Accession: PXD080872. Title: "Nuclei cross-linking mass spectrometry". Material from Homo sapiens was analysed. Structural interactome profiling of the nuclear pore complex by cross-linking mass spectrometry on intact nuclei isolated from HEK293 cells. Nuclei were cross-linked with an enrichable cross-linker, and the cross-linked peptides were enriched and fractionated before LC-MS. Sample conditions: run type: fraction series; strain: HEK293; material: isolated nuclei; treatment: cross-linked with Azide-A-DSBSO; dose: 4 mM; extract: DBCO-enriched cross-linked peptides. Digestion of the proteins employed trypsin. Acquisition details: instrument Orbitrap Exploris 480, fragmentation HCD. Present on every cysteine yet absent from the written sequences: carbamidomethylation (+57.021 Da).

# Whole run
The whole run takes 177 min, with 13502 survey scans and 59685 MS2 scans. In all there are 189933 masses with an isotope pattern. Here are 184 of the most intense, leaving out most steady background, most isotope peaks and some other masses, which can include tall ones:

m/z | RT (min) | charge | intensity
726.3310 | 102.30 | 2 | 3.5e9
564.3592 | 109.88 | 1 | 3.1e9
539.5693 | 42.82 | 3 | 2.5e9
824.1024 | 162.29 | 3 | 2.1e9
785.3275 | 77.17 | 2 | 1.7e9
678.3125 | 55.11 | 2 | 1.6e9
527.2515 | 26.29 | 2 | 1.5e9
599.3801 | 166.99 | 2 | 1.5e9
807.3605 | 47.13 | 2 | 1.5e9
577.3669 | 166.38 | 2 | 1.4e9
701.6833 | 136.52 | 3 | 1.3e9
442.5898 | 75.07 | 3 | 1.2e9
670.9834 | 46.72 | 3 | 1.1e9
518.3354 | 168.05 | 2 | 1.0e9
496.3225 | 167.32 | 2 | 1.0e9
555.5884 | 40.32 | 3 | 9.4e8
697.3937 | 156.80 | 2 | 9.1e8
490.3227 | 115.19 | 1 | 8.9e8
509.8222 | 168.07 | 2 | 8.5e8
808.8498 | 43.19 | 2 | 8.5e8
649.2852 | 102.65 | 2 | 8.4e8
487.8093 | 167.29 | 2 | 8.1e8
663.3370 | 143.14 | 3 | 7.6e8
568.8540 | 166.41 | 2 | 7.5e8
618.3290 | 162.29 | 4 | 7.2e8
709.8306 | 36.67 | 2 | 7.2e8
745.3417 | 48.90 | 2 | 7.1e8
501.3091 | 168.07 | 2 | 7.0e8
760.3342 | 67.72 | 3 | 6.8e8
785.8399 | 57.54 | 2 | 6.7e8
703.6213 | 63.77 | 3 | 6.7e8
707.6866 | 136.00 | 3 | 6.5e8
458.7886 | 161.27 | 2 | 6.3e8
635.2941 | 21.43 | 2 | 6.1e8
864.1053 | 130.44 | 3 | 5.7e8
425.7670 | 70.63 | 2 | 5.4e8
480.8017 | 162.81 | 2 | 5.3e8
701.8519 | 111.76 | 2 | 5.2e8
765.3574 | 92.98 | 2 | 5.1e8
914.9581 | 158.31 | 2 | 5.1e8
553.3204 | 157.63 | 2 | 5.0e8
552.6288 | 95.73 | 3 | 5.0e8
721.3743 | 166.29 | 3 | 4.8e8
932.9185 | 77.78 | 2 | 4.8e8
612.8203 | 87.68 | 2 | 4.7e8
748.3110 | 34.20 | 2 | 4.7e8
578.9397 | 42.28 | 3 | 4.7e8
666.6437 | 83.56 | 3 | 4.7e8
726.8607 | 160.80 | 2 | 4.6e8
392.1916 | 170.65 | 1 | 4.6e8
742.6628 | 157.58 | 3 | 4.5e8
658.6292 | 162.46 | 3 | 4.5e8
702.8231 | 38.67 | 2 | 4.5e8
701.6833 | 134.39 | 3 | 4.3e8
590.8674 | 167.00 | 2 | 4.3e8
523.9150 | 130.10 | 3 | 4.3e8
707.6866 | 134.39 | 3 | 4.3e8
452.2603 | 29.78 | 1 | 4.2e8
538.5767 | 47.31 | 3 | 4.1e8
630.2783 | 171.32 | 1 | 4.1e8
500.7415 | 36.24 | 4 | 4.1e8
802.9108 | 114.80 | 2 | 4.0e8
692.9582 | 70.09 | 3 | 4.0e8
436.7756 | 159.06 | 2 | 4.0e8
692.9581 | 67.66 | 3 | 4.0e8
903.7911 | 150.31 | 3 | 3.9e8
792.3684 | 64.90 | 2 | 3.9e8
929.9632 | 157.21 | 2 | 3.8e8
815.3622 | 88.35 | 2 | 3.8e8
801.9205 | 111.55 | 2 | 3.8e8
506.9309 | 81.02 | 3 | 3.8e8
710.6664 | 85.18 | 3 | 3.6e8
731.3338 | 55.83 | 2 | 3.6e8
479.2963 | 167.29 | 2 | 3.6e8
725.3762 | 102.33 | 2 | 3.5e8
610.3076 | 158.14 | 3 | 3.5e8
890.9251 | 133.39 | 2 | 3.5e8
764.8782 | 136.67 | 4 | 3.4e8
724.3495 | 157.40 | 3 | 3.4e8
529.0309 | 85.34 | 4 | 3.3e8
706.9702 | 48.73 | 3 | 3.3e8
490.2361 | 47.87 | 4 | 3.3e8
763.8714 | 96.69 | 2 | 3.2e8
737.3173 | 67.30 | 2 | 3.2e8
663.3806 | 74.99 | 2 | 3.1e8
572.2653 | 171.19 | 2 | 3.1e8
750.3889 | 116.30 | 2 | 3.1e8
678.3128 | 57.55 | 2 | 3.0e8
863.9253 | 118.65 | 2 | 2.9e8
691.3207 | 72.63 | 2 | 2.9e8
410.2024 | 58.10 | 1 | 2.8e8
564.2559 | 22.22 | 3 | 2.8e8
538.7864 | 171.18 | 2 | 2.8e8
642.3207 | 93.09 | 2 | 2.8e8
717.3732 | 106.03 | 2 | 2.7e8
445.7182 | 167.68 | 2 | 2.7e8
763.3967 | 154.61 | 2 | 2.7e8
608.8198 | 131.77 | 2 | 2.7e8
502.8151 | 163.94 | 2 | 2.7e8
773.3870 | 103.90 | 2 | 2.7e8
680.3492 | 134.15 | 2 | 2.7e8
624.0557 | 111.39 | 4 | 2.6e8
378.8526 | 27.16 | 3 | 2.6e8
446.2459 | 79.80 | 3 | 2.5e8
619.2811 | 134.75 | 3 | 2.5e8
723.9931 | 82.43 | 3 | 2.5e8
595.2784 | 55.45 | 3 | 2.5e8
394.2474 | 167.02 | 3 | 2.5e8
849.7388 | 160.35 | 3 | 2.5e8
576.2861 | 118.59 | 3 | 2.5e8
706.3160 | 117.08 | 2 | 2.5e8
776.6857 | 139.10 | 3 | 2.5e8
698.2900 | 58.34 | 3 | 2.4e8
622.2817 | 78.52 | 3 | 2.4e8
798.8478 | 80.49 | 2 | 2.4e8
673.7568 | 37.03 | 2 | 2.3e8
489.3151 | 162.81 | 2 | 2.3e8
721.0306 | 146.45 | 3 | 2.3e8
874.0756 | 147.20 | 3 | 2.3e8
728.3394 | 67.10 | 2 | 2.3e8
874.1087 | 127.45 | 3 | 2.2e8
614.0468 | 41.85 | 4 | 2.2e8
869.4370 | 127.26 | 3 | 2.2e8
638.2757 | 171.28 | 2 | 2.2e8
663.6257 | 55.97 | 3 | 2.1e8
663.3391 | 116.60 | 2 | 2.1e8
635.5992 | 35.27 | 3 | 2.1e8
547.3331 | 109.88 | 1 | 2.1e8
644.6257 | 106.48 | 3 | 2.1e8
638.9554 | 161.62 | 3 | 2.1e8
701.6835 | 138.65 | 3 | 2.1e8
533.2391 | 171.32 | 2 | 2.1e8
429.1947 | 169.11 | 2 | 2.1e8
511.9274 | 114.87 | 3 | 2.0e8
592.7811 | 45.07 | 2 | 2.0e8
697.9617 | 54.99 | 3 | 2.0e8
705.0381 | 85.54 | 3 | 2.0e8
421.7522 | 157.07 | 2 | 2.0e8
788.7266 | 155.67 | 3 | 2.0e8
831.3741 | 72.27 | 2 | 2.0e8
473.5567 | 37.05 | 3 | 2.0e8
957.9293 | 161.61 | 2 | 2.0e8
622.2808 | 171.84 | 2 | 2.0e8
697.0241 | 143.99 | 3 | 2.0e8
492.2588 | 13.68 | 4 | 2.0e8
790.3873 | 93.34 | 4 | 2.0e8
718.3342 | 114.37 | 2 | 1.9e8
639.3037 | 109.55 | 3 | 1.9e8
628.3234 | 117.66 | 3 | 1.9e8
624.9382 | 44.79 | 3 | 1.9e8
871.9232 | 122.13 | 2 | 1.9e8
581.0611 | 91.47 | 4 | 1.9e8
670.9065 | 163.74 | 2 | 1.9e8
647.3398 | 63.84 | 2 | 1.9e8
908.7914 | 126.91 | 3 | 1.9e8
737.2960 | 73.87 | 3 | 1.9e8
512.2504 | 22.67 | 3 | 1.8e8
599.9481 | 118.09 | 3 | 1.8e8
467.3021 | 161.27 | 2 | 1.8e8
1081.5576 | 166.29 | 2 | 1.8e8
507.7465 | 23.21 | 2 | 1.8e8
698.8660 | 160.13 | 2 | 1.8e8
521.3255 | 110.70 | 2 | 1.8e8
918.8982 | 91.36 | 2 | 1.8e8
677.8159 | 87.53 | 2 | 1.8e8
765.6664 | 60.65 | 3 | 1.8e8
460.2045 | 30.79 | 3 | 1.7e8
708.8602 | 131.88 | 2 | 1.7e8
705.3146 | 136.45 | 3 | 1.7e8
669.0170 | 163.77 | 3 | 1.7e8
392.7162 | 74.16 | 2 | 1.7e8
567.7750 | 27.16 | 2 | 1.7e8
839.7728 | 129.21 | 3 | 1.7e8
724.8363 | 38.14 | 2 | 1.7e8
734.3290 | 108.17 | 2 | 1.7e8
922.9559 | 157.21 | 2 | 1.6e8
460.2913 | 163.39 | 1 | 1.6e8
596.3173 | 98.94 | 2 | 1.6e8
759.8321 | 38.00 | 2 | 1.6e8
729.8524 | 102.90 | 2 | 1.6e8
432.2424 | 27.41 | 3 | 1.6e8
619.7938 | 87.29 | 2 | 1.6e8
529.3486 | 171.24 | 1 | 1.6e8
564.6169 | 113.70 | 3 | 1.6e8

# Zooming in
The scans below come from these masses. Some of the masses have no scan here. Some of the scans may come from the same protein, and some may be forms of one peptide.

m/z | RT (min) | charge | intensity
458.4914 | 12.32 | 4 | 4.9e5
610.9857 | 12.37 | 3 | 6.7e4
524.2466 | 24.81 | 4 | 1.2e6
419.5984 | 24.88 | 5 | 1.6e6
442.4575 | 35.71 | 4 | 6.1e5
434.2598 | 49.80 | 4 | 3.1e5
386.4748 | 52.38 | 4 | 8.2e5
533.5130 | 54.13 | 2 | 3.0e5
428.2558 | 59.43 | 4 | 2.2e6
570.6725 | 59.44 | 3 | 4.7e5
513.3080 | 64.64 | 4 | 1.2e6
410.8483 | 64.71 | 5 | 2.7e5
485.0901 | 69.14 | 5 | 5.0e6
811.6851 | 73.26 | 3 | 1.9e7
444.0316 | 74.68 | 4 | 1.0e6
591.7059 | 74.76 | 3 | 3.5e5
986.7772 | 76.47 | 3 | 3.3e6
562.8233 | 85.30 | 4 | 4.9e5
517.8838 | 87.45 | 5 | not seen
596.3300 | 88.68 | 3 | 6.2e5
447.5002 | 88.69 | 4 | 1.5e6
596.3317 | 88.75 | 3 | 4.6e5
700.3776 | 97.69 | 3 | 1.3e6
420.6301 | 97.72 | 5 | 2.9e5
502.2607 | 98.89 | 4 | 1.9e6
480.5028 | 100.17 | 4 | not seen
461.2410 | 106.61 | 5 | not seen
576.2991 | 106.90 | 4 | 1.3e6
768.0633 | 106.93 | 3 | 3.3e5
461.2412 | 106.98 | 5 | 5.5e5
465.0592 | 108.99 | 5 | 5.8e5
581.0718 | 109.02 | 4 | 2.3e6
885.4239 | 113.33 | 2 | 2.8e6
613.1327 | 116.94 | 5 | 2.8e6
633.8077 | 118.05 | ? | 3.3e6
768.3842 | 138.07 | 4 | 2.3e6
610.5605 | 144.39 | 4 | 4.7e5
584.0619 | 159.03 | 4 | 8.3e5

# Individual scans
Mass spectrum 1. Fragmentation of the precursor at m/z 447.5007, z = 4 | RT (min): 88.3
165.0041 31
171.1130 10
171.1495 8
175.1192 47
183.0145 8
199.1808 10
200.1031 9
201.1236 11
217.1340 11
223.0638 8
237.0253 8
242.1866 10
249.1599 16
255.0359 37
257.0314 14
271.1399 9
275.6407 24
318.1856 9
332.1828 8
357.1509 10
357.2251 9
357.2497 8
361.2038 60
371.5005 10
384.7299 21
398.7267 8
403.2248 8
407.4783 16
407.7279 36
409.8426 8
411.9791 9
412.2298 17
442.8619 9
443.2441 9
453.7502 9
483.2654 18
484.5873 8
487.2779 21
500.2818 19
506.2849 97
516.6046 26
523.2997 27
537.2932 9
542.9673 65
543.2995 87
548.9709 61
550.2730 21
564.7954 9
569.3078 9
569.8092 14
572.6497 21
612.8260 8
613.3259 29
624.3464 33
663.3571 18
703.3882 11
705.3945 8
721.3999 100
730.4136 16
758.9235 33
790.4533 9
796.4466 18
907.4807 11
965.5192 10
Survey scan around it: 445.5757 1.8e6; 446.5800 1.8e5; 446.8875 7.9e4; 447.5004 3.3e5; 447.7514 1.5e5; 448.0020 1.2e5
Putative IDs:
  AAQGPQRLPFPTGYKR: very high
Source protein: Protein SPT2 homolog (SPTY2D1, Q68D10)
Fragment annotation: 721.3999 -> y_6, 506.2849 -> y_13³⁺, 548.9709 -> y_14³⁺, 361.2038 -> y_6²⁺, 175.1192 -> y_1, 624.3464 -> y_5, 758.9235 -> y_13²⁺, 523.2997 -> y_4, 572.6497 -> y_15³⁺, 487.2779 -> y_12³⁺, 483.2654 -> y_8²⁺, 730.4136 -> y_12²⁺, 703.3882 -> y_6-H2O, 965.5192 -> y_8, 271.1399 -> b_3, 443.2441 -> prec-NH3⁴⁺, 200.1031 -> internal-AQ, 411.9791 -> y_14⁴⁺

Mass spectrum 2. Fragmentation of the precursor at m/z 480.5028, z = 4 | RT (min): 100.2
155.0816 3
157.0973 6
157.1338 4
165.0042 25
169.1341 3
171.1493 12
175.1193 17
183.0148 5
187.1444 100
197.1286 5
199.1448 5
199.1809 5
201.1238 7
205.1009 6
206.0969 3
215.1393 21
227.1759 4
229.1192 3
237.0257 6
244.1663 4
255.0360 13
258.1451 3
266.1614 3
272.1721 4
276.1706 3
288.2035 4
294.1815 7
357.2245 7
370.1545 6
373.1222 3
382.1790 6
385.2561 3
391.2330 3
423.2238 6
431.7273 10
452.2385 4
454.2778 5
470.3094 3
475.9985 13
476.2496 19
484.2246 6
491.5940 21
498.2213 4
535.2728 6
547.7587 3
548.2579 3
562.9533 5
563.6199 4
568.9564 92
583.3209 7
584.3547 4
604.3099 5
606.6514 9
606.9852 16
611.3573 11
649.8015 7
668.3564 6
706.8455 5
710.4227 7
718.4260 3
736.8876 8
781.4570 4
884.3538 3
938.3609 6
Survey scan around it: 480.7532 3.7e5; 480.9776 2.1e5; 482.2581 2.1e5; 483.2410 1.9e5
Putative IDs:
  TITMHKDSTGHVGFIFK: very high
Source protein: Syntenin-1 (SDCBP, O00560)
Fragment annotation: 187.1444 -> a_2, 568.9564 -> y_15³⁺, 215.1393 -> b_2, 491.5940 -> y_13³⁺, 476.2496 -> prec-NH3⁴⁺, 606.9852 -> y_16³⁺+i, 475.9985 -> prec-H2O⁴⁺, 611.3573 -> y_5, 606.6514 -> y_16³⁺, 736.8876 -> y_13²⁺, 294.1815 -> y_2, 710.4227 -> y_6, 157.0973 -> internal-VG, 535.2728 -> y_14³⁺, 370.1545 -> internal-TMH, 668.3564 -> y_12²⁺, 197.1286 -> b_2-H2O, 604.3099 -> y_11²⁺, 266.1614 -> internal-HK, 276.1706 -> y_2-H2O

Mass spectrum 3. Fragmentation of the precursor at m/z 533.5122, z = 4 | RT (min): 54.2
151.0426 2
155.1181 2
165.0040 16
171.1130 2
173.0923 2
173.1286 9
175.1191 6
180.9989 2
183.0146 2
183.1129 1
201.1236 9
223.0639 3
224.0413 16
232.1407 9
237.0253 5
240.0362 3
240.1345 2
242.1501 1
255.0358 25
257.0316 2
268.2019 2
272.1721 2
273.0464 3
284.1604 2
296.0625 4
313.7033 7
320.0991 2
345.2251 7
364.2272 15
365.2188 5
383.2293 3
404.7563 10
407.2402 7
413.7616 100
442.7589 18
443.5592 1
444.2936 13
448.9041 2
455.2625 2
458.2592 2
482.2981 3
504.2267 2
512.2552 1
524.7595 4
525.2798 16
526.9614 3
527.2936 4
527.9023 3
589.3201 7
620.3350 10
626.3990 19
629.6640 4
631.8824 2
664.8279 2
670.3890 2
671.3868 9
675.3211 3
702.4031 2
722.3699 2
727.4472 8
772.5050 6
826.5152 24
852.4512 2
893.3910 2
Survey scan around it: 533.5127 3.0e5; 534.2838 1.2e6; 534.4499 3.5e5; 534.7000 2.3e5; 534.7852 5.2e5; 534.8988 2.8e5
Putative IDs: unassigned

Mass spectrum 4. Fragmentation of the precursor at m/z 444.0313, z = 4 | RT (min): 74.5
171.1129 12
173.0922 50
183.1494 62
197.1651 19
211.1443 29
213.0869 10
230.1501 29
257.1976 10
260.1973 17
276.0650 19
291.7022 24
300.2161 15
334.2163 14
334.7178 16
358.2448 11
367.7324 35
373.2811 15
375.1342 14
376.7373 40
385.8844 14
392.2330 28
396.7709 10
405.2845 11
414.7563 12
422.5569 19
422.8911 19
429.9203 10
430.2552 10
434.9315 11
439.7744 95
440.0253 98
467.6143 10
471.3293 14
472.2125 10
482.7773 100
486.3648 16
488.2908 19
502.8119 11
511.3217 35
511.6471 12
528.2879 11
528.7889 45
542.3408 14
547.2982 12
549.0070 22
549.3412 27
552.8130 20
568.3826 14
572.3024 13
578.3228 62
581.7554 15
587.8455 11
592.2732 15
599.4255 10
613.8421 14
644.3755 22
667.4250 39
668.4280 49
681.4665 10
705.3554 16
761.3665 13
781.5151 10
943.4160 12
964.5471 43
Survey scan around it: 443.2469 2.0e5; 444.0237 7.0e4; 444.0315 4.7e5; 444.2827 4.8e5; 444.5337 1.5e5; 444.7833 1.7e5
Putative IDs:
  KITKKPIPDEHLILK: very high
Source protein: Protein transport protein Sec31A (SEC31A, O94979)
Fragment annotation: 482.7773 -> y_8²⁺, 440.0253 -> prec-NH3⁴⁺+i, 439.7744 -> prec-NH3⁴⁺, 964.5471 -> y_8, 376.7373 -> y_6²⁺, 367.7324 -> y_6-H2O²⁺, 511.3217 -> b_9²⁺, 392.2330 -> y_10³⁺, 549.3412 -> y_14³⁺+i, 291.7022 -> b_5-NH3²⁺, 549.0070 -> y_14³⁺, 644.3755 -> b_11²⁺, 260.1973 -> y_2, 486.3648 -> y_4, 705.3554 -> internal-PDEHLI, 300.2161 -> b_5²⁺, 592.2732 -> internal-PDEHL, 373.2811 -> y_3, 471.3293 -> b_4, 502.8119 -> b_9-NH3²⁺, 587.8455 -> y_10²⁺, 434.9315 -> y_11³⁺, 405.2845 -> b_7²⁺, 358.2448 -> internal-TKK, 430.2552 -> b_11³⁺+i, 396.7709 -> b_7-NH3²⁺, 429.9203 -> b_11³⁺, 599.4255 -> b_5, 467.6143 -> b_12³⁺

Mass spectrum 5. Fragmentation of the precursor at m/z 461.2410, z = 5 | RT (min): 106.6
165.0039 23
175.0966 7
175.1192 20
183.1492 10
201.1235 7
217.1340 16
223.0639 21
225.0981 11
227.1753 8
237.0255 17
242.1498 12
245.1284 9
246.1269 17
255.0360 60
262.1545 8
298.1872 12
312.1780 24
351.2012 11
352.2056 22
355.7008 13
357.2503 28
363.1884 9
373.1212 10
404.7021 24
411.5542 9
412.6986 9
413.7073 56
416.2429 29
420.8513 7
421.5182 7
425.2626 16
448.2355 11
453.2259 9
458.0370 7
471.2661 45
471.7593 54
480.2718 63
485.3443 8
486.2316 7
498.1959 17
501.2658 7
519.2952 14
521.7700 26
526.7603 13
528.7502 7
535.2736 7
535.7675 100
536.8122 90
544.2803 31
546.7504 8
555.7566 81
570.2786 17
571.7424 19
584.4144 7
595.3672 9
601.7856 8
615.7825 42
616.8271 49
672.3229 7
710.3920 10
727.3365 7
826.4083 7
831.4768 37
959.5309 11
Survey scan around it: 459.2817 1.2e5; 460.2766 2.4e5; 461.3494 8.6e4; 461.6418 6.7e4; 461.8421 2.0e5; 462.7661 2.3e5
Putative IDs:
  HSTGDTKVPFCLQSCVKPLK: very high
Source protein: Glutaminase kidney isoform, mitochondrial (GLS, O94925)
Fragment annotation: 535.7675 -> b_10²⁺, 536.8122 -> y_9²⁺, 480.2718 -> y_8²⁺, 413.7073 -> b_8²⁺, 471.7593 -> y_8-NH3²⁺, 616.8271 -> y_10²⁺, 471.2661 -> y_8-H2O²⁺, 615.7825 -> b_11²⁺, 831.4768 -> y_7, 416.2429 -> y_7²⁺, 357.2503 -> y_3, 404.7021 -> b_8-H2O²⁺, 498.1959 -> b_5, 217.1340 -> internal-PF-CO, 526.7603 -> b_10-H2O²⁺, 242.1498 -> internal-LQ, 959.5309 -> y_8, 225.0981 -> b_2, 411.5542 -> y_10³⁺, 245.1284 -> internal-PF, 453.2259 -> b_9-H2O²⁺, 485.3443 -> y_4, 672.3229 -> b_12²⁺, 826.4083 -> b_8, 584.4144 -> y_5, 727.3365 -> b_7

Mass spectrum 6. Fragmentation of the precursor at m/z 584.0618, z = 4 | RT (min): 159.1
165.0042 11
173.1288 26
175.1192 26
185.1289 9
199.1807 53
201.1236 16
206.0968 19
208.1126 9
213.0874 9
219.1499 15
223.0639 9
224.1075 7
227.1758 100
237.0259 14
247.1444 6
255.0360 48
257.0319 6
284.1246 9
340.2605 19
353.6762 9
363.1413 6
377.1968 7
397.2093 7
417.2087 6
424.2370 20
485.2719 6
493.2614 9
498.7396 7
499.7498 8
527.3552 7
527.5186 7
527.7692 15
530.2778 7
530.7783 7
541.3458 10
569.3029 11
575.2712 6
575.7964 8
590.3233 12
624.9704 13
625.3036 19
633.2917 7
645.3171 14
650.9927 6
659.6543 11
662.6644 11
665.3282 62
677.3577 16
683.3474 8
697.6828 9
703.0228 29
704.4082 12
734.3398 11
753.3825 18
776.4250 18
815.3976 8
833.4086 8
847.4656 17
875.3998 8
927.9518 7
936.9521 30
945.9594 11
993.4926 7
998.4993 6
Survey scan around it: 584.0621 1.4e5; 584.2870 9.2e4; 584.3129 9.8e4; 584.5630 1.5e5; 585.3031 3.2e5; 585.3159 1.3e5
Putative IDs: not identified

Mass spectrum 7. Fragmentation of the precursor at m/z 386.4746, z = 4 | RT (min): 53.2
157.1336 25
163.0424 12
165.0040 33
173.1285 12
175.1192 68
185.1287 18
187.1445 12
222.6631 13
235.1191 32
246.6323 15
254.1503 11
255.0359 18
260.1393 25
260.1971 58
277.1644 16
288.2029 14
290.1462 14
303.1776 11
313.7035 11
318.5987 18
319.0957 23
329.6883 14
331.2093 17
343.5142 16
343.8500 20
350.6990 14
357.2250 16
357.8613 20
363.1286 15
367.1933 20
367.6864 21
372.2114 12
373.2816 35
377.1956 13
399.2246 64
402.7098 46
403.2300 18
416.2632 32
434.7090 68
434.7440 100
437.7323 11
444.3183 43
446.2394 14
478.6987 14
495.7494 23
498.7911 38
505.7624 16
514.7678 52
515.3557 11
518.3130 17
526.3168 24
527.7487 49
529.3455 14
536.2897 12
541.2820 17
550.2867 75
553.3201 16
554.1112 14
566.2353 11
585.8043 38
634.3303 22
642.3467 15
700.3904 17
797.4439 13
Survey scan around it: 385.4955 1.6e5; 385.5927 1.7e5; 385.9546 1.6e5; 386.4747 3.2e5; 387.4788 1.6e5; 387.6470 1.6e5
Putative IDs:
  HPKEPREPGAALLK: very high
Source protein: Zinc finger CCCH domain-containing protein 13 (ZC3H13, Q5T200)
Fragment annotation: 550.2867 -> b_10²⁺, 260.1971 -> y_2, 514.7678 -> b_9²⁺, 444.3183 -> y_4, 585.8043 -> b_11²⁺, 373.2816 -> y_3, 235.1191 -> b_2, 526.3168 -> y_10²⁺, 367.1933 -> b_10³⁺, 343.8500 -> b_9³⁺+i, 541.2820 -> b_10-H2O²⁺, 343.5142 -> b_9³⁺, 505.7624 -> b_9-H2O²⁺, 642.3467 -> b_12²⁺, 246.6323 -> b_4²⁺, 222.6631 -> y_4²⁺, 187.1445 -> y_3²⁺, 437.7323 -> b_7²⁺, 515.3557 -> y_5

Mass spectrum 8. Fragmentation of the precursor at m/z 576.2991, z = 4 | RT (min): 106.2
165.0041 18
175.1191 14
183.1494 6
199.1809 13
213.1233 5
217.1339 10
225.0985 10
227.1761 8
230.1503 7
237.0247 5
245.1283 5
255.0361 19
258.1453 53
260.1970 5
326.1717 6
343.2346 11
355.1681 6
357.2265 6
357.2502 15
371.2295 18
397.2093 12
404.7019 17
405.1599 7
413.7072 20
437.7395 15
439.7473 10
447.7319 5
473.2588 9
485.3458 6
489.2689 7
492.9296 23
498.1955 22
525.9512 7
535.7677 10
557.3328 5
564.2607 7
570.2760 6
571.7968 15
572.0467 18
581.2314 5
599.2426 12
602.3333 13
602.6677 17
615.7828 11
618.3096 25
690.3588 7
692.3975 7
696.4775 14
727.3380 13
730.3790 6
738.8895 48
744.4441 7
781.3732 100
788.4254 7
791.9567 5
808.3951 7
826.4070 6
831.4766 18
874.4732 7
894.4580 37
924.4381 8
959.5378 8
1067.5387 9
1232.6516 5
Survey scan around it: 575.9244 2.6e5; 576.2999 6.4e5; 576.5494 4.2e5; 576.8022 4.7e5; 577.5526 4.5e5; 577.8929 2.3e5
Same neutral mass as scan 5, at another charge and at about the same time. Shared peaks include scan 5's b_8, b_8²⁺, b_10²⁺, b_11²⁺, y_3, y_4, y_7 and y_8.
Putative IDs:
  HSTGDTKVPFCLQSCVKPLK: very high
Source protein: Glutaminase kidney isoform, mitochondrial (GLS, O94925)
Fragment annotation: 738.8895 -> y_12²⁺, 492.9296 -> y_12³⁺, 498.1955 -> b_5, 413.7072 -> b_8²⁺, 831.4766 -> y_7, 572.0467 -> prec-NH3⁴⁺, 404.7019 -> b_8-H2O²⁺, 602.6677 -> y_15³⁺+i, 357.2502 -> y_3, 571.7968 -> prec-H2O⁴⁺, 602.3333 -> y_15³⁺, 727.3380 -> b_7, 599.2426 -> b_6, 615.7828 -> b_11²⁺, 225.0985 -> b_2, 217.1339 -> internal-PF-CO, 535.7677 -> b_10²⁺, 959.5378 -> y_8, 808.3951 -> b_8-H2O, 230.1503 -> internal-TK, 788.4254 -> y_13²⁺, 744.4441 -> y_6, 690.3588 -> y_11²⁺, 405.1599 -> internal-PFC, 525.9512 -> y_13³⁺, 355.1681 -> b_7-H2O²⁺, 826.4070 -> b_8, 485.3458 -> y_4, 730.3790 -> y_12-NH3²⁺, 260.1970 -> y_2, 1232.6516 -> y_10, 581.2314 -> b_6-H2O, 245.1283 -> internal-PF

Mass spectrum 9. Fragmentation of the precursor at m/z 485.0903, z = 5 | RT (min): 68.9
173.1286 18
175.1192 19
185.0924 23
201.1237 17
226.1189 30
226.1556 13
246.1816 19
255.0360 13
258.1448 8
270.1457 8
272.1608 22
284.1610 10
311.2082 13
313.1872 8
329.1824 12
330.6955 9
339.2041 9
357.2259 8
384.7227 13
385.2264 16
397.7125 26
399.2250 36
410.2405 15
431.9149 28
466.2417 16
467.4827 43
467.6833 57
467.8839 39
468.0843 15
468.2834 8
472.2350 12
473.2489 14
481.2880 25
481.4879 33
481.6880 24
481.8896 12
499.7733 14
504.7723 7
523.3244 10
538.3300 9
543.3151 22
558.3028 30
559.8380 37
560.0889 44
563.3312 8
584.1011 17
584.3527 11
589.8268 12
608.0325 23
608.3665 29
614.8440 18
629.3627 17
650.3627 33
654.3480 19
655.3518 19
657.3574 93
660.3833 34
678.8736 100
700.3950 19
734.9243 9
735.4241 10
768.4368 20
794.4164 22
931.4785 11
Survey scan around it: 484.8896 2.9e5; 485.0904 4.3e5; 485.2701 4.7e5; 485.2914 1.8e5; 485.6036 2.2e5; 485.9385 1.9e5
Putative IDs: no peptide assigned

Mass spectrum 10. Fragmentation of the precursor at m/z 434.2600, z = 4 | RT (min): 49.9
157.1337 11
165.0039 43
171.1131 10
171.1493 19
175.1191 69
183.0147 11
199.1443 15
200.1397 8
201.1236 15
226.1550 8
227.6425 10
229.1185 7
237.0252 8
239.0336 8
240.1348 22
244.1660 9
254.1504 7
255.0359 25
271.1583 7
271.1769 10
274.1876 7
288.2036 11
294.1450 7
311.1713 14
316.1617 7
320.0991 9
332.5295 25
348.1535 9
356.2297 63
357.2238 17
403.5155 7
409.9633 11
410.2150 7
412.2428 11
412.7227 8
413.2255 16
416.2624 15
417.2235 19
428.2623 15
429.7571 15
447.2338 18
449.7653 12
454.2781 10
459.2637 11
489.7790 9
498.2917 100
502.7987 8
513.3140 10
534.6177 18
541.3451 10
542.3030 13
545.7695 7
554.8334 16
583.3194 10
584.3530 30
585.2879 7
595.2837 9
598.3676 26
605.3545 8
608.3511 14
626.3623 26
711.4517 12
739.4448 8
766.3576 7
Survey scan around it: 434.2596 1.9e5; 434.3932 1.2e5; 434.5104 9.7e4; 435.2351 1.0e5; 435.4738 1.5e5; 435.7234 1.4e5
Putative IDs:
  ARVTPTLPKQDRPVR: very high
Source protein: Histone lysine demethylase PHF8 (PHF8, Q9UPP1)
Fragment annotation: 498.2917 -> y_8²⁺, 175.1191 -> y_1, 626.3623 -> b_6, 598.3676 -> a_6, 332.5295 -> y_8³⁺, 357.2238 -> internal-RVT, 554.8334 -> y_9²⁺, 429.7571 -> prec-H2O⁴⁺, 428.2623 -> b_4, 608.3511 -> b_6-H2O, 711.4517 -> a_7, 449.7653 -> y_7²⁺, 454.2781 -> internal-RVTP, 489.7790 -> y_8-NH3²⁺, 605.3545 -> y_10²⁺, 739.4448 -> b_7, 274.1876 -> y_2

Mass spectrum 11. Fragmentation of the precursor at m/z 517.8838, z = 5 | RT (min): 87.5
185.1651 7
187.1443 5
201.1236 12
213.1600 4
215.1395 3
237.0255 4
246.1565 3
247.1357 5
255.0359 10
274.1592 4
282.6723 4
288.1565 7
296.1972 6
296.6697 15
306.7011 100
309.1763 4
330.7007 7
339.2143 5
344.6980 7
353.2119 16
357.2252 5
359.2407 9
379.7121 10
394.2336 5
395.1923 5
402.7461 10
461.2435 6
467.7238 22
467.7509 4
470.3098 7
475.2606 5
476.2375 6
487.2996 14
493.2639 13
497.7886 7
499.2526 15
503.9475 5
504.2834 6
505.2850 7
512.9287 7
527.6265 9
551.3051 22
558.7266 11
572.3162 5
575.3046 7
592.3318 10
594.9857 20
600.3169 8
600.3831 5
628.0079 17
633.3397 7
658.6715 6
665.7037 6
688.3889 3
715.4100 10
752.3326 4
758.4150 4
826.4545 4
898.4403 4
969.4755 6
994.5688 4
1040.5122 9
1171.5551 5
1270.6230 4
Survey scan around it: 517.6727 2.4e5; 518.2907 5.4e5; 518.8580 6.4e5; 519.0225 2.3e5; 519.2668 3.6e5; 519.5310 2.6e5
Putative IDs:
  [-17.0265]-QRAHVIVM[+15.9949]AATNRPNSIDPALRR: high
Source protein: Transitional endoplasmic reticulum ATPase (VCP, P55072)
Fragment annotation: 306.7011 -> y_5²⁺, 551.3051 -> y_15³⁺, 527.6265 -> y_14³⁺, 600.3169 -> y_16³⁺, 575.3046 -> b_5, 288.1565 -> b_5²⁺, 633.3397 -> y_17³⁺, 344.6980 -> b_6²⁺, 476.2375 -> b_4, 504.2834 -> y_13³⁺+i, 658.6715 -> b_18³⁺, 394.2336 -> b_7²⁺, 503.9475 -> y_13³⁺, 826.4545 -> y_15²⁺, 467.7509 -> b_8²⁺, 688.3889 -> b_6

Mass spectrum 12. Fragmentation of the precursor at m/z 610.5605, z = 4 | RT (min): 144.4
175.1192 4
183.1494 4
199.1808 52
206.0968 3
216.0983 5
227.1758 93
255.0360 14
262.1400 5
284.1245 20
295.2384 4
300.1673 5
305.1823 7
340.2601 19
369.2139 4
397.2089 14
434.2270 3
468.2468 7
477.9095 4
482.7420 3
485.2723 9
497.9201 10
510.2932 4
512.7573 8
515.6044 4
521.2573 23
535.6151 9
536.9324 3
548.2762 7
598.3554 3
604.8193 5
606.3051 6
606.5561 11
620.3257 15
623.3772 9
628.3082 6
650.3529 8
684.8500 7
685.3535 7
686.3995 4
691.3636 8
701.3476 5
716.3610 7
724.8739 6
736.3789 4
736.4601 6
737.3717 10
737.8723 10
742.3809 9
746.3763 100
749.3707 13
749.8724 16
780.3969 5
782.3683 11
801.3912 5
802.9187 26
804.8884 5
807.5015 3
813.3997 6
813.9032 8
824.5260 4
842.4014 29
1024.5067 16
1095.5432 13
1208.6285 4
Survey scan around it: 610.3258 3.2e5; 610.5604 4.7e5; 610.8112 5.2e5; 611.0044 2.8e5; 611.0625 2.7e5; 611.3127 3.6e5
Putative IDs:
  TNEKVELQELNDRFANYIDK: high
Source protein: Vimentin (VIM, P08670)
Fragment annotation: 521.2573 -> y_4-NH3, 749.8724 -> y_12²⁺+i, 749.3707 -> y_12²⁺, 606.5561 -> prec-NH3⁴⁺+i, 813.9032 -> y_13²⁺+i, 685.3535 -> y_11²⁺+i, 684.8500 -> y_11²⁺, 628.3082 -> y_10²⁺, 813.3997 -> y_13²⁺, 606.3051 -> prec-NH3⁴⁺, 701.3476 -> b_6, 216.0983 -> b_2, 804.8884 -> y_13-NH3²⁺, 262.1400 -> y_2

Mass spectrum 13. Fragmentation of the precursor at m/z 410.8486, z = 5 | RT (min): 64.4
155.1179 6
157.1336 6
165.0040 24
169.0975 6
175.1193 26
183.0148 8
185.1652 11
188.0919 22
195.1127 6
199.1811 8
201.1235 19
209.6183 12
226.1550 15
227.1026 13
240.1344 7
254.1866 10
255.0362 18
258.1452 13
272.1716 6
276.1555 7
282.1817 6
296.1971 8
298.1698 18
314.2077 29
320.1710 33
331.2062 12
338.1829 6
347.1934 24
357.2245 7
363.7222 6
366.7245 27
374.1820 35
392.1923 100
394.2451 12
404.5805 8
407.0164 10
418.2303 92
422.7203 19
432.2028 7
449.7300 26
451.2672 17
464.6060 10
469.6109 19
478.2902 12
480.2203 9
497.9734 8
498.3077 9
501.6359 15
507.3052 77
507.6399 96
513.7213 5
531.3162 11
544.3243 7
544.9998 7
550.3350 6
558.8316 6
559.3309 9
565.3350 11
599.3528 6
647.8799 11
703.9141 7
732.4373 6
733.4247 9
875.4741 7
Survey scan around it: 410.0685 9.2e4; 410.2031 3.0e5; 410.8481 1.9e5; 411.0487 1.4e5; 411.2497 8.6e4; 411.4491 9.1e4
Putative IDs:
  KPPPPAKAPAPKPELIAAEK: high
Source protein: CD2-associated protein (CD2AP, Q9Y5K6)
Fragment annotation: 507.6399 -> b_15³⁺+i, 418.2303 -> y_4, 507.3052 -> b_15³⁺, 347.1934 -> y_3, 469.6109 -> b_14³⁺, 226.1550 -> b_2, 258.1452 -> y_2-H2O, 394.2451 -> b_8²⁺, 478.2902 -> b_10²⁺, 209.6183 -> y_4²⁺, 531.3162 -> y_5, 565.3350 -> internal-PKPEL, 703.9141 -> b_14²⁺, 276.1555 -> y_2, 544.3243 -> y_16³⁺, 240.1344 -> internal-APA, 544.9998 -> b_16³⁺

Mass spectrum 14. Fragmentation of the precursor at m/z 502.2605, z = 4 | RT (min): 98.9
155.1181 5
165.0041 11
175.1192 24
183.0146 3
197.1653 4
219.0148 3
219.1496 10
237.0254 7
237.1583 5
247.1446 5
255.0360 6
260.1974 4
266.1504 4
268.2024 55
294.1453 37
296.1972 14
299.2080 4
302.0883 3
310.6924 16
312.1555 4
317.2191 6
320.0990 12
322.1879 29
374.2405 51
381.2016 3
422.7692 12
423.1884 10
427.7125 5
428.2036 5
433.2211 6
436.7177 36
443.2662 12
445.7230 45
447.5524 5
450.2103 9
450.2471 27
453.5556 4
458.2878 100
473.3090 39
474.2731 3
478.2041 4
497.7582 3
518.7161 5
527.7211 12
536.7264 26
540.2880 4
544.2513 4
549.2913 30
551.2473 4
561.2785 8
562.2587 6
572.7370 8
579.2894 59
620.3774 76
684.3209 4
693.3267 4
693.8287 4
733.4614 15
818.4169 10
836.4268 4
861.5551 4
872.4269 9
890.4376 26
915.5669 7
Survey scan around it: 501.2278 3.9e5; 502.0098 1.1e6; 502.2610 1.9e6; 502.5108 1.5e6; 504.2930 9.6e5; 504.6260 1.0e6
Putative IDs: unknown

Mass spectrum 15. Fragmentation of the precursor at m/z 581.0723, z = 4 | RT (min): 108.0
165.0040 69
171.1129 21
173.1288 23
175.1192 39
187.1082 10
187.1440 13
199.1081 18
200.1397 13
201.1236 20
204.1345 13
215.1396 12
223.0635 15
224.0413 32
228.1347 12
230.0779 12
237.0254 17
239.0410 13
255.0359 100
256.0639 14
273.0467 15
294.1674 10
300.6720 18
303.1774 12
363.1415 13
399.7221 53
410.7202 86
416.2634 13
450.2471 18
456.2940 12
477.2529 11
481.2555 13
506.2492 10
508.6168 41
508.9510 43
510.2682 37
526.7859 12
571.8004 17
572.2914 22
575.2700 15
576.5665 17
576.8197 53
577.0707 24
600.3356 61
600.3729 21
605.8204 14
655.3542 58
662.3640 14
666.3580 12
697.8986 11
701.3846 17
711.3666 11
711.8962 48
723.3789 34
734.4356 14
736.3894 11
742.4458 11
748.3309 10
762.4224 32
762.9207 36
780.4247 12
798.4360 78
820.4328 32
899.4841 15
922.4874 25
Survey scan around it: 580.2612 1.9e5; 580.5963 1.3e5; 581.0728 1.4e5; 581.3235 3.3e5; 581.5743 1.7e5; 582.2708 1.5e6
Putative IDs:
  HRPDGKYVVVTGITPTPLGEGK: very high
Source protein: C-1-tetrahydrofolate synthase, cytoplasmic (MTHFD1, P11586)
Fragment annotation: 798.4360 -> y_8, 600.3356 -> y_6, 655.3542 -> b_12²⁺, 399.7221 -> y_8²⁺, 576.8197 -> prec-NH3⁴⁺, 711.8962 -> b_13²⁺, 508.9510 -> b_14³⁺+i, 508.6168 -> b_14³⁺, 762.9207 -> b_14²⁺+i, 762.4224 -> b_14²⁺, 577.0707 -> prec-NH3⁴⁺+i, 450.2471 -> y_9²⁺, 300.6720 -> y_6²⁺, 701.3846 -> y_7, 576.5665 -> prec-H2O⁴⁺, 899.4841 -> y_9, 204.1345 -> y_2, 780.4247 -> y_8-H2O, 526.7859 -> b_9²⁺, 477.2529 -> b_8²⁺, 187.1082 -> y_2-NH3, 506.2492 -> b_4, 294.1674 -> b_2

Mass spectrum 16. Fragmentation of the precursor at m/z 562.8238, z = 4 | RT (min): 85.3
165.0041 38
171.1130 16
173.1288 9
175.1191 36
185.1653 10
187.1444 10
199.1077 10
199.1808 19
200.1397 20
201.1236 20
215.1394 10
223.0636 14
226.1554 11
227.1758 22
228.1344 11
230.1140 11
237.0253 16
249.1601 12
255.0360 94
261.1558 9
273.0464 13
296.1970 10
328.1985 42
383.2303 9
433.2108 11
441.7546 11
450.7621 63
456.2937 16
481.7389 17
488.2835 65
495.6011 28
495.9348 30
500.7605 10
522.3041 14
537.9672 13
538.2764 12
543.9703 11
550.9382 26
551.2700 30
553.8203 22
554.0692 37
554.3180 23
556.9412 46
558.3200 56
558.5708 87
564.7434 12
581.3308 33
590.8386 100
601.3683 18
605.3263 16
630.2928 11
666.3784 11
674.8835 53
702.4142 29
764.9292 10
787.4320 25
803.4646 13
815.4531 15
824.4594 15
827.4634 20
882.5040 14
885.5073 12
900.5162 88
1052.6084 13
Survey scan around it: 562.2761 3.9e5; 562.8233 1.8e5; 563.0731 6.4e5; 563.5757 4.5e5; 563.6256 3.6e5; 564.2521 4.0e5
Putative IDs:
  AKTQPTSLPKQPAPTTIGGLNK: high
Source protein: Microtubule-associated protein 4 (MAP4, P27816)
Fragment annotation: 590.8386 -> b_11²⁺, 900.5162 -> y_9, 558.5708 -> prec-NH3⁴⁺, 488.2835 -> y_5, 450.7621 -> y_9²⁺, 558.3200 -> prec-H2O⁴⁺, 674.8835 -> b_13²⁺, 581.3308 -> internal-PAPTTI, 702.4142 -> y_7, 827.4634 -> b_8, 200.1397 -> b_2, 201.1236 -> internal-SL, 601.3683 -> y_6, 171.1130 -> internal-IG, 815.4531 -> b_16-H2O²⁺, 824.4594 -> b_16²⁺, 522.3041 -> internal-PKQPA, 882.5040 -> y_9-H2O, 803.4646 -> y_8, 1052.6084 -> b_10, 226.1554 -> internal-PK, 441.7546 -> y_9-H2O²⁺, 228.1344 -> internal-LN, 230.1140 -> internal-TQ, 215.1394 -> internal-TI, 187.1444 -> internal-TI-CO, 199.1077 -> internal-PT, 764.9292 -> b_15-H2O²⁺, 261.1558 -> y_2, 173.1288 -> internal-SL-CO

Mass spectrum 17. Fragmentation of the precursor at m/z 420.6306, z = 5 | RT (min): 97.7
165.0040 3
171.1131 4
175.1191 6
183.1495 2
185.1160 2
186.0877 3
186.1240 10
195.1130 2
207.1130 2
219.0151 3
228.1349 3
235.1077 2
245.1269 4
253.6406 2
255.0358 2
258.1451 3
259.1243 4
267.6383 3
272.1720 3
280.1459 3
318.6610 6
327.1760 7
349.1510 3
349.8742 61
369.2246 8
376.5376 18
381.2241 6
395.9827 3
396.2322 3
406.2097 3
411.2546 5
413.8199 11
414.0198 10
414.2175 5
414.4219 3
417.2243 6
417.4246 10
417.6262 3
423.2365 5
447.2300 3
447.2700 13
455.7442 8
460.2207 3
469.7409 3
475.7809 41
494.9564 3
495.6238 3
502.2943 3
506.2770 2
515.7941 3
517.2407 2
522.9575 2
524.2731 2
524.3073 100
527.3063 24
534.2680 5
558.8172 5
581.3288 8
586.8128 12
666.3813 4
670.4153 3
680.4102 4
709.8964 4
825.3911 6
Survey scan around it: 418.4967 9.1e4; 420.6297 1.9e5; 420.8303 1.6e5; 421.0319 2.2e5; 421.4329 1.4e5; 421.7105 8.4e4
Putative IDs:
  GKYGQFSGLNPGGRPITPPR: very high
Source protein: Serine/threonine-protein phosphatase PP1-alpha catalytic subunit (PPP1CA, P62136)
Fragment annotation: 524.3073 -> y_10²⁺, 349.8742 -> y_10³⁺, 475.7809 -> y_9²⁺, 447.2700 -> y_8²⁺, 417.4246 -> prec-NH3⁵⁺+i, 186.1240 -> b_2, 369.2246 -> y_3, 581.3288 -> y_11²⁺, 825.3911 -> b_8, 417.2243 -> prec-NH3⁵⁺, 175.1191 -> y_1, 534.2680 -> b_5, 680.4102 -> y_6, 259.1243 -> b_5-NH3²⁺, 666.3813 -> y_13²⁺, 709.8964 -> y_14²⁺, 171.1131 -> internal-GL, 515.7941 -> y_10-NH3²⁺, 469.7409 -> b_9²⁺, 272.1720 -> y_2, 349.1510 -> internal-YGQ, 417.6262 -> prec-NH3⁵⁺+2i, 267.6383 -> b_5²⁺, 406.2097 -> b_4, 228.1349 -> internal-LN, 186.0877 -> internal-GQ, 258.1451 -> internal-SGL, 207.1130 -> internal-FS-CO, 517.2407 -> b_5-NH3, 235.1077 -> internal-FS, 195.1130 -> internal-PP, 185.1160 -> y_3²⁺

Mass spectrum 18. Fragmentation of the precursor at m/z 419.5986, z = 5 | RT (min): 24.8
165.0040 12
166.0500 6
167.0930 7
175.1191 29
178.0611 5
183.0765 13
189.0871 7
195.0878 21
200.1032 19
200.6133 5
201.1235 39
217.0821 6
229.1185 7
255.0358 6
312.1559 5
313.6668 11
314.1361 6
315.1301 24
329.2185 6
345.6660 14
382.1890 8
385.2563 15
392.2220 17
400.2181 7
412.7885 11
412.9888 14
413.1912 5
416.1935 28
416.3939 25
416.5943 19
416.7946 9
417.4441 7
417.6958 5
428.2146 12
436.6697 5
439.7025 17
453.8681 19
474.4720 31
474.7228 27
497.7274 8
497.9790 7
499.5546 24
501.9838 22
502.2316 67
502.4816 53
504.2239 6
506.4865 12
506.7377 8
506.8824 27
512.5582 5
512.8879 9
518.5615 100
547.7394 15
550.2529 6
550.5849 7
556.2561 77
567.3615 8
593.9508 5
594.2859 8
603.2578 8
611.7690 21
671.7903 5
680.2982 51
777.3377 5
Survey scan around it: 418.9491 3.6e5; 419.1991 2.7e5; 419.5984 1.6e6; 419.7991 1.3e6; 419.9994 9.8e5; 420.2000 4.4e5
Putative IDs:
  AQDIIGHHQSEDRETSDR: very high
Source protein: Zinc finger CCCH domain-containing protein 13 (ZC3H13, Q5T200)
Fragment annotation: 518.5615 -> y_13³⁺, 556.2561 -> y_14³⁺, 680.2982 -> y_11²⁺, 201.1235 -> internal-DI-CO, 175.1191 -> y_1, 416.1935 -> prec-NH3⁵⁺, 416.3939 -> prec-NH3⁵⁺+i, 315.1301 -> b_3, 499.5546 -> y_12³⁺, 611.7690 -> y_10²⁺, 195.0878 -> internal-GH, 416.5943 -> prec-NH3⁵⁺+2i, 453.8681 -> y_11³⁺, 200.1032 -> b_2, 439.7025 -> y_7²⁺, 547.7394 -> y_9²⁺, 183.0765 -> b_2-NH3, 428.2146 -> b_4, 416.7946 -> prec-NH3⁵⁺+3i, 382.1890 -> y_6²⁺, 603.2578 -> y_10-NH3²⁺, 594.2859 -> y_15³⁺+i, 229.1185 -> internal-DI, 400.2181 -> a_4, 167.0930 -> internal-GH-CO, 189.0871 -> internal-TS, 504.2239 -> y_8²⁺, 217.0821 -> internal-SE, 593.9508 -> y_15³⁺, 777.3377 -> y_13²⁺, 671.7903 -> y_11-NH3²⁺

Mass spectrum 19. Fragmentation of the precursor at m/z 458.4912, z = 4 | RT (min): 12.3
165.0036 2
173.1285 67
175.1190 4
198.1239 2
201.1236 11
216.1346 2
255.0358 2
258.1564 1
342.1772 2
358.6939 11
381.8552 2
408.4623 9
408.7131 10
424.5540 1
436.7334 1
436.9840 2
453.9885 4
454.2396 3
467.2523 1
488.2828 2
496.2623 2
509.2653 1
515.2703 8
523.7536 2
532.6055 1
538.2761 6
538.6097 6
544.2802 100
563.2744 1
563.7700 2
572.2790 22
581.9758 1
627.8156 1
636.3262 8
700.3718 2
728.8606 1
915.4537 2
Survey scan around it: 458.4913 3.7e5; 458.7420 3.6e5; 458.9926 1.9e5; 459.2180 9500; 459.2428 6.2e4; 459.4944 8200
Putative IDs:
  SISGSKKPTNDSNPSRR: very high
Source protein: Protein SPT2 homolog (SPTY2D1, Q68D10)
Fragment annotation: 544.2802 -> y_15³⁺, 173.1285 -> a_2, 572.2790 -> y_10²⁺, 358.6939 -> y_6²⁺, 201.1236 -> b_2, 408.7131 -> y_15⁴⁺+i, 408.4623 -> y_15⁴⁺, 515.2703 -> y_14³⁺, 636.3262 -> y_11²⁺, 453.9885 -> prec-H2O⁴⁺, 175.1190 -> y_1, 454.2396 -> prec-NH3⁴⁺, 216.1346 -> internal-SK, 523.7536 -> y_9²⁺, 381.8552 -> y_10³⁺, 563.7700 -> y_10-NH3²⁺, 496.2623 -> y_13³⁺, 700.3718 -> y_12²⁺, 198.1239 -> internal-SK-H2O, 581.9758 -> y_16³⁺, 563.2744 -> y_10-H2O²⁺, 258.1564 -> y_4²⁺, 627.8156 -> y_11-NH3²⁺, 467.2523 -> y_12³⁺, 424.5540 -> y_11³⁺, 436.7334 -> y_16⁴⁺

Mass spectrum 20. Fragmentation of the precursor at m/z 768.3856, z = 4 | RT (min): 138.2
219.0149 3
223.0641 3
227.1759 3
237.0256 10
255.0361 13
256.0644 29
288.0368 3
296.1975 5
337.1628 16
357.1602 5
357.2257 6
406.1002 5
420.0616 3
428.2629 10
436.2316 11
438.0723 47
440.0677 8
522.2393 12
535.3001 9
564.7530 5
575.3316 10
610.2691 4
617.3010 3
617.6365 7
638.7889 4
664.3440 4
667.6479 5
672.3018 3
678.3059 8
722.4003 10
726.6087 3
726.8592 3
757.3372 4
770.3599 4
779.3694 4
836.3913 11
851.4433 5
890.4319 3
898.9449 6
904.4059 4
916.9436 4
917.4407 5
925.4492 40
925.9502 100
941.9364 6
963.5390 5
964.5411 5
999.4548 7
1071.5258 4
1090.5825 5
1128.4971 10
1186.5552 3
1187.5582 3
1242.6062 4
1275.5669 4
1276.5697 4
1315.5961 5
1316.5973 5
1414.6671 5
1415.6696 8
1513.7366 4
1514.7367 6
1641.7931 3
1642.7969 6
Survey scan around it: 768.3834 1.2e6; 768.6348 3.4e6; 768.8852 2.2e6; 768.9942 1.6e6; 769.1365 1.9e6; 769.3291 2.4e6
Putative IDs: none found

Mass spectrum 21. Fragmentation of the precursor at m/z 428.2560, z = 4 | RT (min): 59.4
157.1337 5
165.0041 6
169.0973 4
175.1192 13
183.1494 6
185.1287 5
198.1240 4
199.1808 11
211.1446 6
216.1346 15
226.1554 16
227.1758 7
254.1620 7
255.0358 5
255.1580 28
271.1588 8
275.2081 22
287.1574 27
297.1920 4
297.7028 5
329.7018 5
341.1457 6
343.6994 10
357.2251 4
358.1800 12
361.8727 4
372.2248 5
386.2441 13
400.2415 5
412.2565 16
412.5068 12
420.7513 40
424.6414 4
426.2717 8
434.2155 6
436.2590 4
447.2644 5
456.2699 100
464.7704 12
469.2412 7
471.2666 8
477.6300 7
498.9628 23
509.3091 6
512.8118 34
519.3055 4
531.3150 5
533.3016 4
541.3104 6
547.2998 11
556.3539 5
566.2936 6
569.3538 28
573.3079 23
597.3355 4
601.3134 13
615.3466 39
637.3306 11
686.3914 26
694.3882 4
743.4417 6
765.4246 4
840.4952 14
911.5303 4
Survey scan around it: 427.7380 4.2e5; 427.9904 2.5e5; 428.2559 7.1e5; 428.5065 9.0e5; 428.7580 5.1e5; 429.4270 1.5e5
Putative IDs:
  SKPLM[+15.9949]LIAPKPQDKK: very high
Source protein: Activity-dependent neuroprotector homeobox protein (ADNP, Q9H2P0)
Fragment annotation: 456.2699 -> y_8²⁺, 420.7513 -> y_7²⁺, 615.3466 -> y_5, 512.8118 -> y_9²⁺, 569.3538 -> y_10²⁺, 287.1574 -> b_5²⁺, 686.3914 -> b_6, 498.9628 -> y_13³⁺, 573.3079 -> b_5, 275.2081 -> y_2, 226.1554 -> internal-KP, 412.2565 -> prec-CH4SO⁴⁺, 216.1346 -> b_2, 840.4952 -> y_7, 412.5068 -> prec-CH4SO⁴⁺+i, 358.1800 -> internal-PLM[+15.9949], 199.1808 -> internal-LI-CO, 343.6994 -> b_6²⁺, 426.2717 -> b_4, 471.2666 -> internal-PLM[+15.9949]L, 469.2412 -> internal-KPQD, 227.1758 -> internal-LI, 509.3091 -> b_5-CH4SO, 743.4417 -> y_6, 341.1457 -> internal-PQD, 211.1446 -> internal-PL, 183.1494 -> internal-PL-CO, 566.2936 -> internal-PKPQD, 447.2644 -> y_8-H2O²⁺, 185.1287 -> internal-IA, 157.1337 -> internal-IA-CO, 372.2248 -> y_6²⁺, 400.2415 -> b_7²⁺, 911.5303 -> y_8, 198.1240 -> b_2-H2O, 169.0973 -> internal-AP, 694.3882 -> internal-PKPQDK, 597.3355 -> y_5-H2O, 297.1920 -> internal-APK

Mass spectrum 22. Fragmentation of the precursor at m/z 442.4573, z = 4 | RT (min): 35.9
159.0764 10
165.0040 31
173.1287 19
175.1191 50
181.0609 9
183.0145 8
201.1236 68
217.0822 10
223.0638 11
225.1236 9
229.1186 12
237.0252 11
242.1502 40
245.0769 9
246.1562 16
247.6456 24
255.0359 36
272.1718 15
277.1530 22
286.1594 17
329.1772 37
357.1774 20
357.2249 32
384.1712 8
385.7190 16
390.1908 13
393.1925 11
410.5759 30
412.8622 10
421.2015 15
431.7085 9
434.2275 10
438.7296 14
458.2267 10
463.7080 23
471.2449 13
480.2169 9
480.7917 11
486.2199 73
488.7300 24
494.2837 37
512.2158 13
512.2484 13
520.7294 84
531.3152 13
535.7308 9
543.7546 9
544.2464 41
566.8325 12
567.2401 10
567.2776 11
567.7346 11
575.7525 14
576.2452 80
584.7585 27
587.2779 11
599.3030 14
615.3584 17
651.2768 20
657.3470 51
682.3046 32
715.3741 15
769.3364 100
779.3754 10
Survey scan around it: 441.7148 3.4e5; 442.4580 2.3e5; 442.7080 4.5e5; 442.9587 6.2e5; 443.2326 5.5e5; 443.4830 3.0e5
Putative IDs:
  LQDEIQNM[+15.9949]KEEM[+15.9949]AR: very high
Source protein: Vimentin (VIM, P08670)
Fragment annotation: 520.7294 -> y_8²⁺, 576.2452 -> y_9-NH3²⁺, 486.2199 -> b_4, 175.1191 -> y_1, 242.1502 -> b_2, 584.7585 -> y_9²⁺, 488.7300 -> y_8-CH4SO²⁺, 463.7080 -> y_7²⁺, 651.2768 -> y_5, 357.1774 -> b_3, 246.1562 -> y_2, 715.3741 -> y_6-CH4SO, 599.3030 -> b_5, 575.7525 -> y_9-H2O²⁺, 512.2158 -> y_8-NH3²⁺, 390.1908 -> y_6²⁺, 393.1925 -> y_3, 587.2779 -> y_5-CH4SO, 779.3754 -> y_6, 458.2267 -> a_4, 225.1236 -> b_2-NH3, 431.7085 -> y_7-CH4SO²⁺

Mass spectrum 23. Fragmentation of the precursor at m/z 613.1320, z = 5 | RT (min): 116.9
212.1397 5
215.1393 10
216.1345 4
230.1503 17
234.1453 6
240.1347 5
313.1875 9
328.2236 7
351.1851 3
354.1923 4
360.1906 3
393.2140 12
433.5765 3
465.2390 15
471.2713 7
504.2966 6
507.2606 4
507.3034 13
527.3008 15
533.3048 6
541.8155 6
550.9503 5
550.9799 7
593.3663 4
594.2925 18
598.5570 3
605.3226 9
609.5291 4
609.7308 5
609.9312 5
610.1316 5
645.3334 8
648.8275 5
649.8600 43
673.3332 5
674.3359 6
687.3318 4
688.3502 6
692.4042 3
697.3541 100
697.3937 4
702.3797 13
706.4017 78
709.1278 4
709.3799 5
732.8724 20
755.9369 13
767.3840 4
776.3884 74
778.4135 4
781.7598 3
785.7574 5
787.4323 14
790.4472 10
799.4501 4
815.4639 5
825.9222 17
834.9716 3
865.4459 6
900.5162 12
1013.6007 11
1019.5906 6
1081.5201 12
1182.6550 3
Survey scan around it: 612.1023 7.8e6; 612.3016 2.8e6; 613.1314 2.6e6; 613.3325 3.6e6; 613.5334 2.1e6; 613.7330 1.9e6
Putative IDs:
  TKYPTQSGKPPLLVSAPSKSESALSCLSK: very high
Source protein: ATP-dependent RNA helicase DDX24 (DDX24, Q9GZR7)
Fragment annotation: 697.3541 -> y_13²⁺, 706.4017 -> b_13²⁺, 776.3884 -> y_15²⁺, 649.8600 -> b_12²⁺, 732.8724 -> y_14²⁺, 594.2925 -> y_5, 825.9222 -> y_16²⁺, 230.1503 -> b_2, 465.2390 -> y_13³⁺, 755.9369 -> b_14²⁺, 393.2140 -> b_3, 1081.5201 -> y_10, 790.4472 -> b_15-H2O²⁺, 313.1875 -> internal-PSK, 471.2713 -> b_13³⁺, 504.2966 -> b_14³⁺, 688.3502 -> y_13-H2O²⁺, 234.1453 -> y_2, 865.4459 -> y_8, 533.3048 -> b_15³⁺, 609.9312 -> prec-NH3⁵⁺+i, 648.8275 -> y_12²⁺, 609.7308 -> prec-NH3⁵⁺, 785.7574 -> b_23³⁺, 212.1397 -> b_2-H2O, 610.1316 -> prec-NH3⁵⁺+2i, 550.9503 -> y_16³⁺, 609.5291 -> prec-H2O⁵⁺, 799.4501 -> b_15²⁺, 354.1923 -> y_6²⁺, 767.3840 -> y_15-H2O²⁺, 778.4135 -> y_7, 216.1345 -> y_2-H2O, 507.2606 -> y_4, 697.3937 -> b_13-H2O²⁺, 360.1906 -> b_6²⁺, 834.9716 -> b_16²⁺, 433.5765 -> b_12³⁺, 781.7598 -> y_23³⁺, 351.1851 -> b_6-H2O²⁺

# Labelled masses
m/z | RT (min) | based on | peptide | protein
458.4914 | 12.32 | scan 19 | SISGSKKPTNDSNPSRR | SPTY2D1
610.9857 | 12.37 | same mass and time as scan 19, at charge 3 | SISGSKKPTNDSNPSRR | SPTY2D1
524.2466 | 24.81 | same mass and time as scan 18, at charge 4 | AQDIIGHHQSEDRETSDR | ZC3H13
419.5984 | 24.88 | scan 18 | AQDIIGHHQSEDRETSDR | ZC3H13
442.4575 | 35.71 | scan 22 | LQDEIQNM[+15.9949]KEEM[+15.9949]AR | VIM
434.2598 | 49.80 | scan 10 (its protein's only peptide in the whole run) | ARVTPTLPKQDRPVR | PHF8 (rests on one peptide)
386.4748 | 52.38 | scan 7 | HPKEPREPGAALLK | ZC3H13
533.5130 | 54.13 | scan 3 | unknown | -
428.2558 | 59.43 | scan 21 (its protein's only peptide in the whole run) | SKPLM[+15.9949]LIAPKPQDKK | ADNP (rests on one peptide)
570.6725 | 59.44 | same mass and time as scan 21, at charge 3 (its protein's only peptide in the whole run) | SKPLM[+15.9949]LIAPKPQDKK | ADNP (rests on one peptide)
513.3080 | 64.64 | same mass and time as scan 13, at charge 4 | KPPPPAKAPAPKPELIAAEK | CD2AP
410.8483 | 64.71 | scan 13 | KPPPPAKAPAPKPELIAAEK | CD2AP
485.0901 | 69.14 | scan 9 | unknown | -
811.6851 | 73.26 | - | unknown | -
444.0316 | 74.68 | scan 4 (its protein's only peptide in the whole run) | KITKKPIPDEHLILK | SEC31A (rests on one peptide)
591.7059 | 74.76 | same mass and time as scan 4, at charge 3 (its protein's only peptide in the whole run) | KITKKPIPDEHLILK | SEC31A (rests on one peptide)
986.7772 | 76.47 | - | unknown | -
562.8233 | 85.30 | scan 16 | AKTQPTSLPKQPAPTTIGGLNK | MAP4
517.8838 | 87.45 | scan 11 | [-17.0265]-QRAHVIVM[+15.9949]AATNRPNSIDPALRR | VCP
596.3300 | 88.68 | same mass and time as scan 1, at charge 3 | AAQGPQRLPFPTGYKR | SPTY2D1
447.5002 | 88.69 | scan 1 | AAQGPQRLPFPTGYKR | SPTY2D1
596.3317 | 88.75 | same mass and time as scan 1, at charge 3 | AAQGPQRLPFPTGYKR | SPTY2D1
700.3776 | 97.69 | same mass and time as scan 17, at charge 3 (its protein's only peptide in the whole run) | GKYGQFSGLNPGGRPITPPR | PPP1CA (rests on one peptide)
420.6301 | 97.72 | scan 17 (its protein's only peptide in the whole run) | GKYGQFSGLNPGGRPITPPR | PPP1CA (rests on one peptide)
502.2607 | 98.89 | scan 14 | unknown | -
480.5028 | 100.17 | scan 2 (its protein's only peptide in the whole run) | TITMHKDSTGHVGFIFK | SDCBP (rests on one peptide)
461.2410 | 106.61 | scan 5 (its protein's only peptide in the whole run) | HSTGDTKVPFCLQSCVKPLK | GLS (rests on one peptide)
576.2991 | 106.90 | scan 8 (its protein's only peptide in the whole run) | HSTGDTKVPFCLQSCVKPLK | GLS (rests on one peptide)
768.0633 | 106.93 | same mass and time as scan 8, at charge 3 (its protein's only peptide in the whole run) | HSTGDTKVPFCLQSCVKPLK | GLS (rests on one peptide)
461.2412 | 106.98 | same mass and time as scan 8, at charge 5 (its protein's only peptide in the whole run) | HSTGDTKVPFCLQSCVKPLK | GLS (rests on one peptide)
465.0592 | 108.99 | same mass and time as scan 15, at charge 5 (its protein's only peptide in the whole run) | HRPDGKYVVVTGITPTPLGEGK | MTHFD1 (rests on one peptide)
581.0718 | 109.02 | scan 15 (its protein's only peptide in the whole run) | HRPDGKYVVVTGITPTPLGEGK | MTHFD1 (rests on one peptide)
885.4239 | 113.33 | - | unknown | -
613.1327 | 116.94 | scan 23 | TKYPTQSGKPPLLVSAPSKSESALSCLSK | DDX24
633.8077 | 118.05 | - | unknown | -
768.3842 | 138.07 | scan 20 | unknown | -
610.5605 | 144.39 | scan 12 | TNEKVELQELNDRFANYIDK | VIM
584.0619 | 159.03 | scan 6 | unknown | -

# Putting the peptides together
- Scans 1 and 19: 2 peptides of Protein SPT2 homolog (SPTY2D1, Q68D10). These scans cover residues 411-427 and 568-583 of its 685 residues.
- Scans 7 and 18: 2 peptides of Zinc finger CCCH domain-containing protein 13 (ZC3H13, Q5T200). These scans cover residues 934-951 and 1507-1520 of its 1668 residues.
- Scans 12 and 22: 2 peptides of Vimentin (VIM, P08670). These scans cover residues 101-120 and 365-378 of its 466 residues.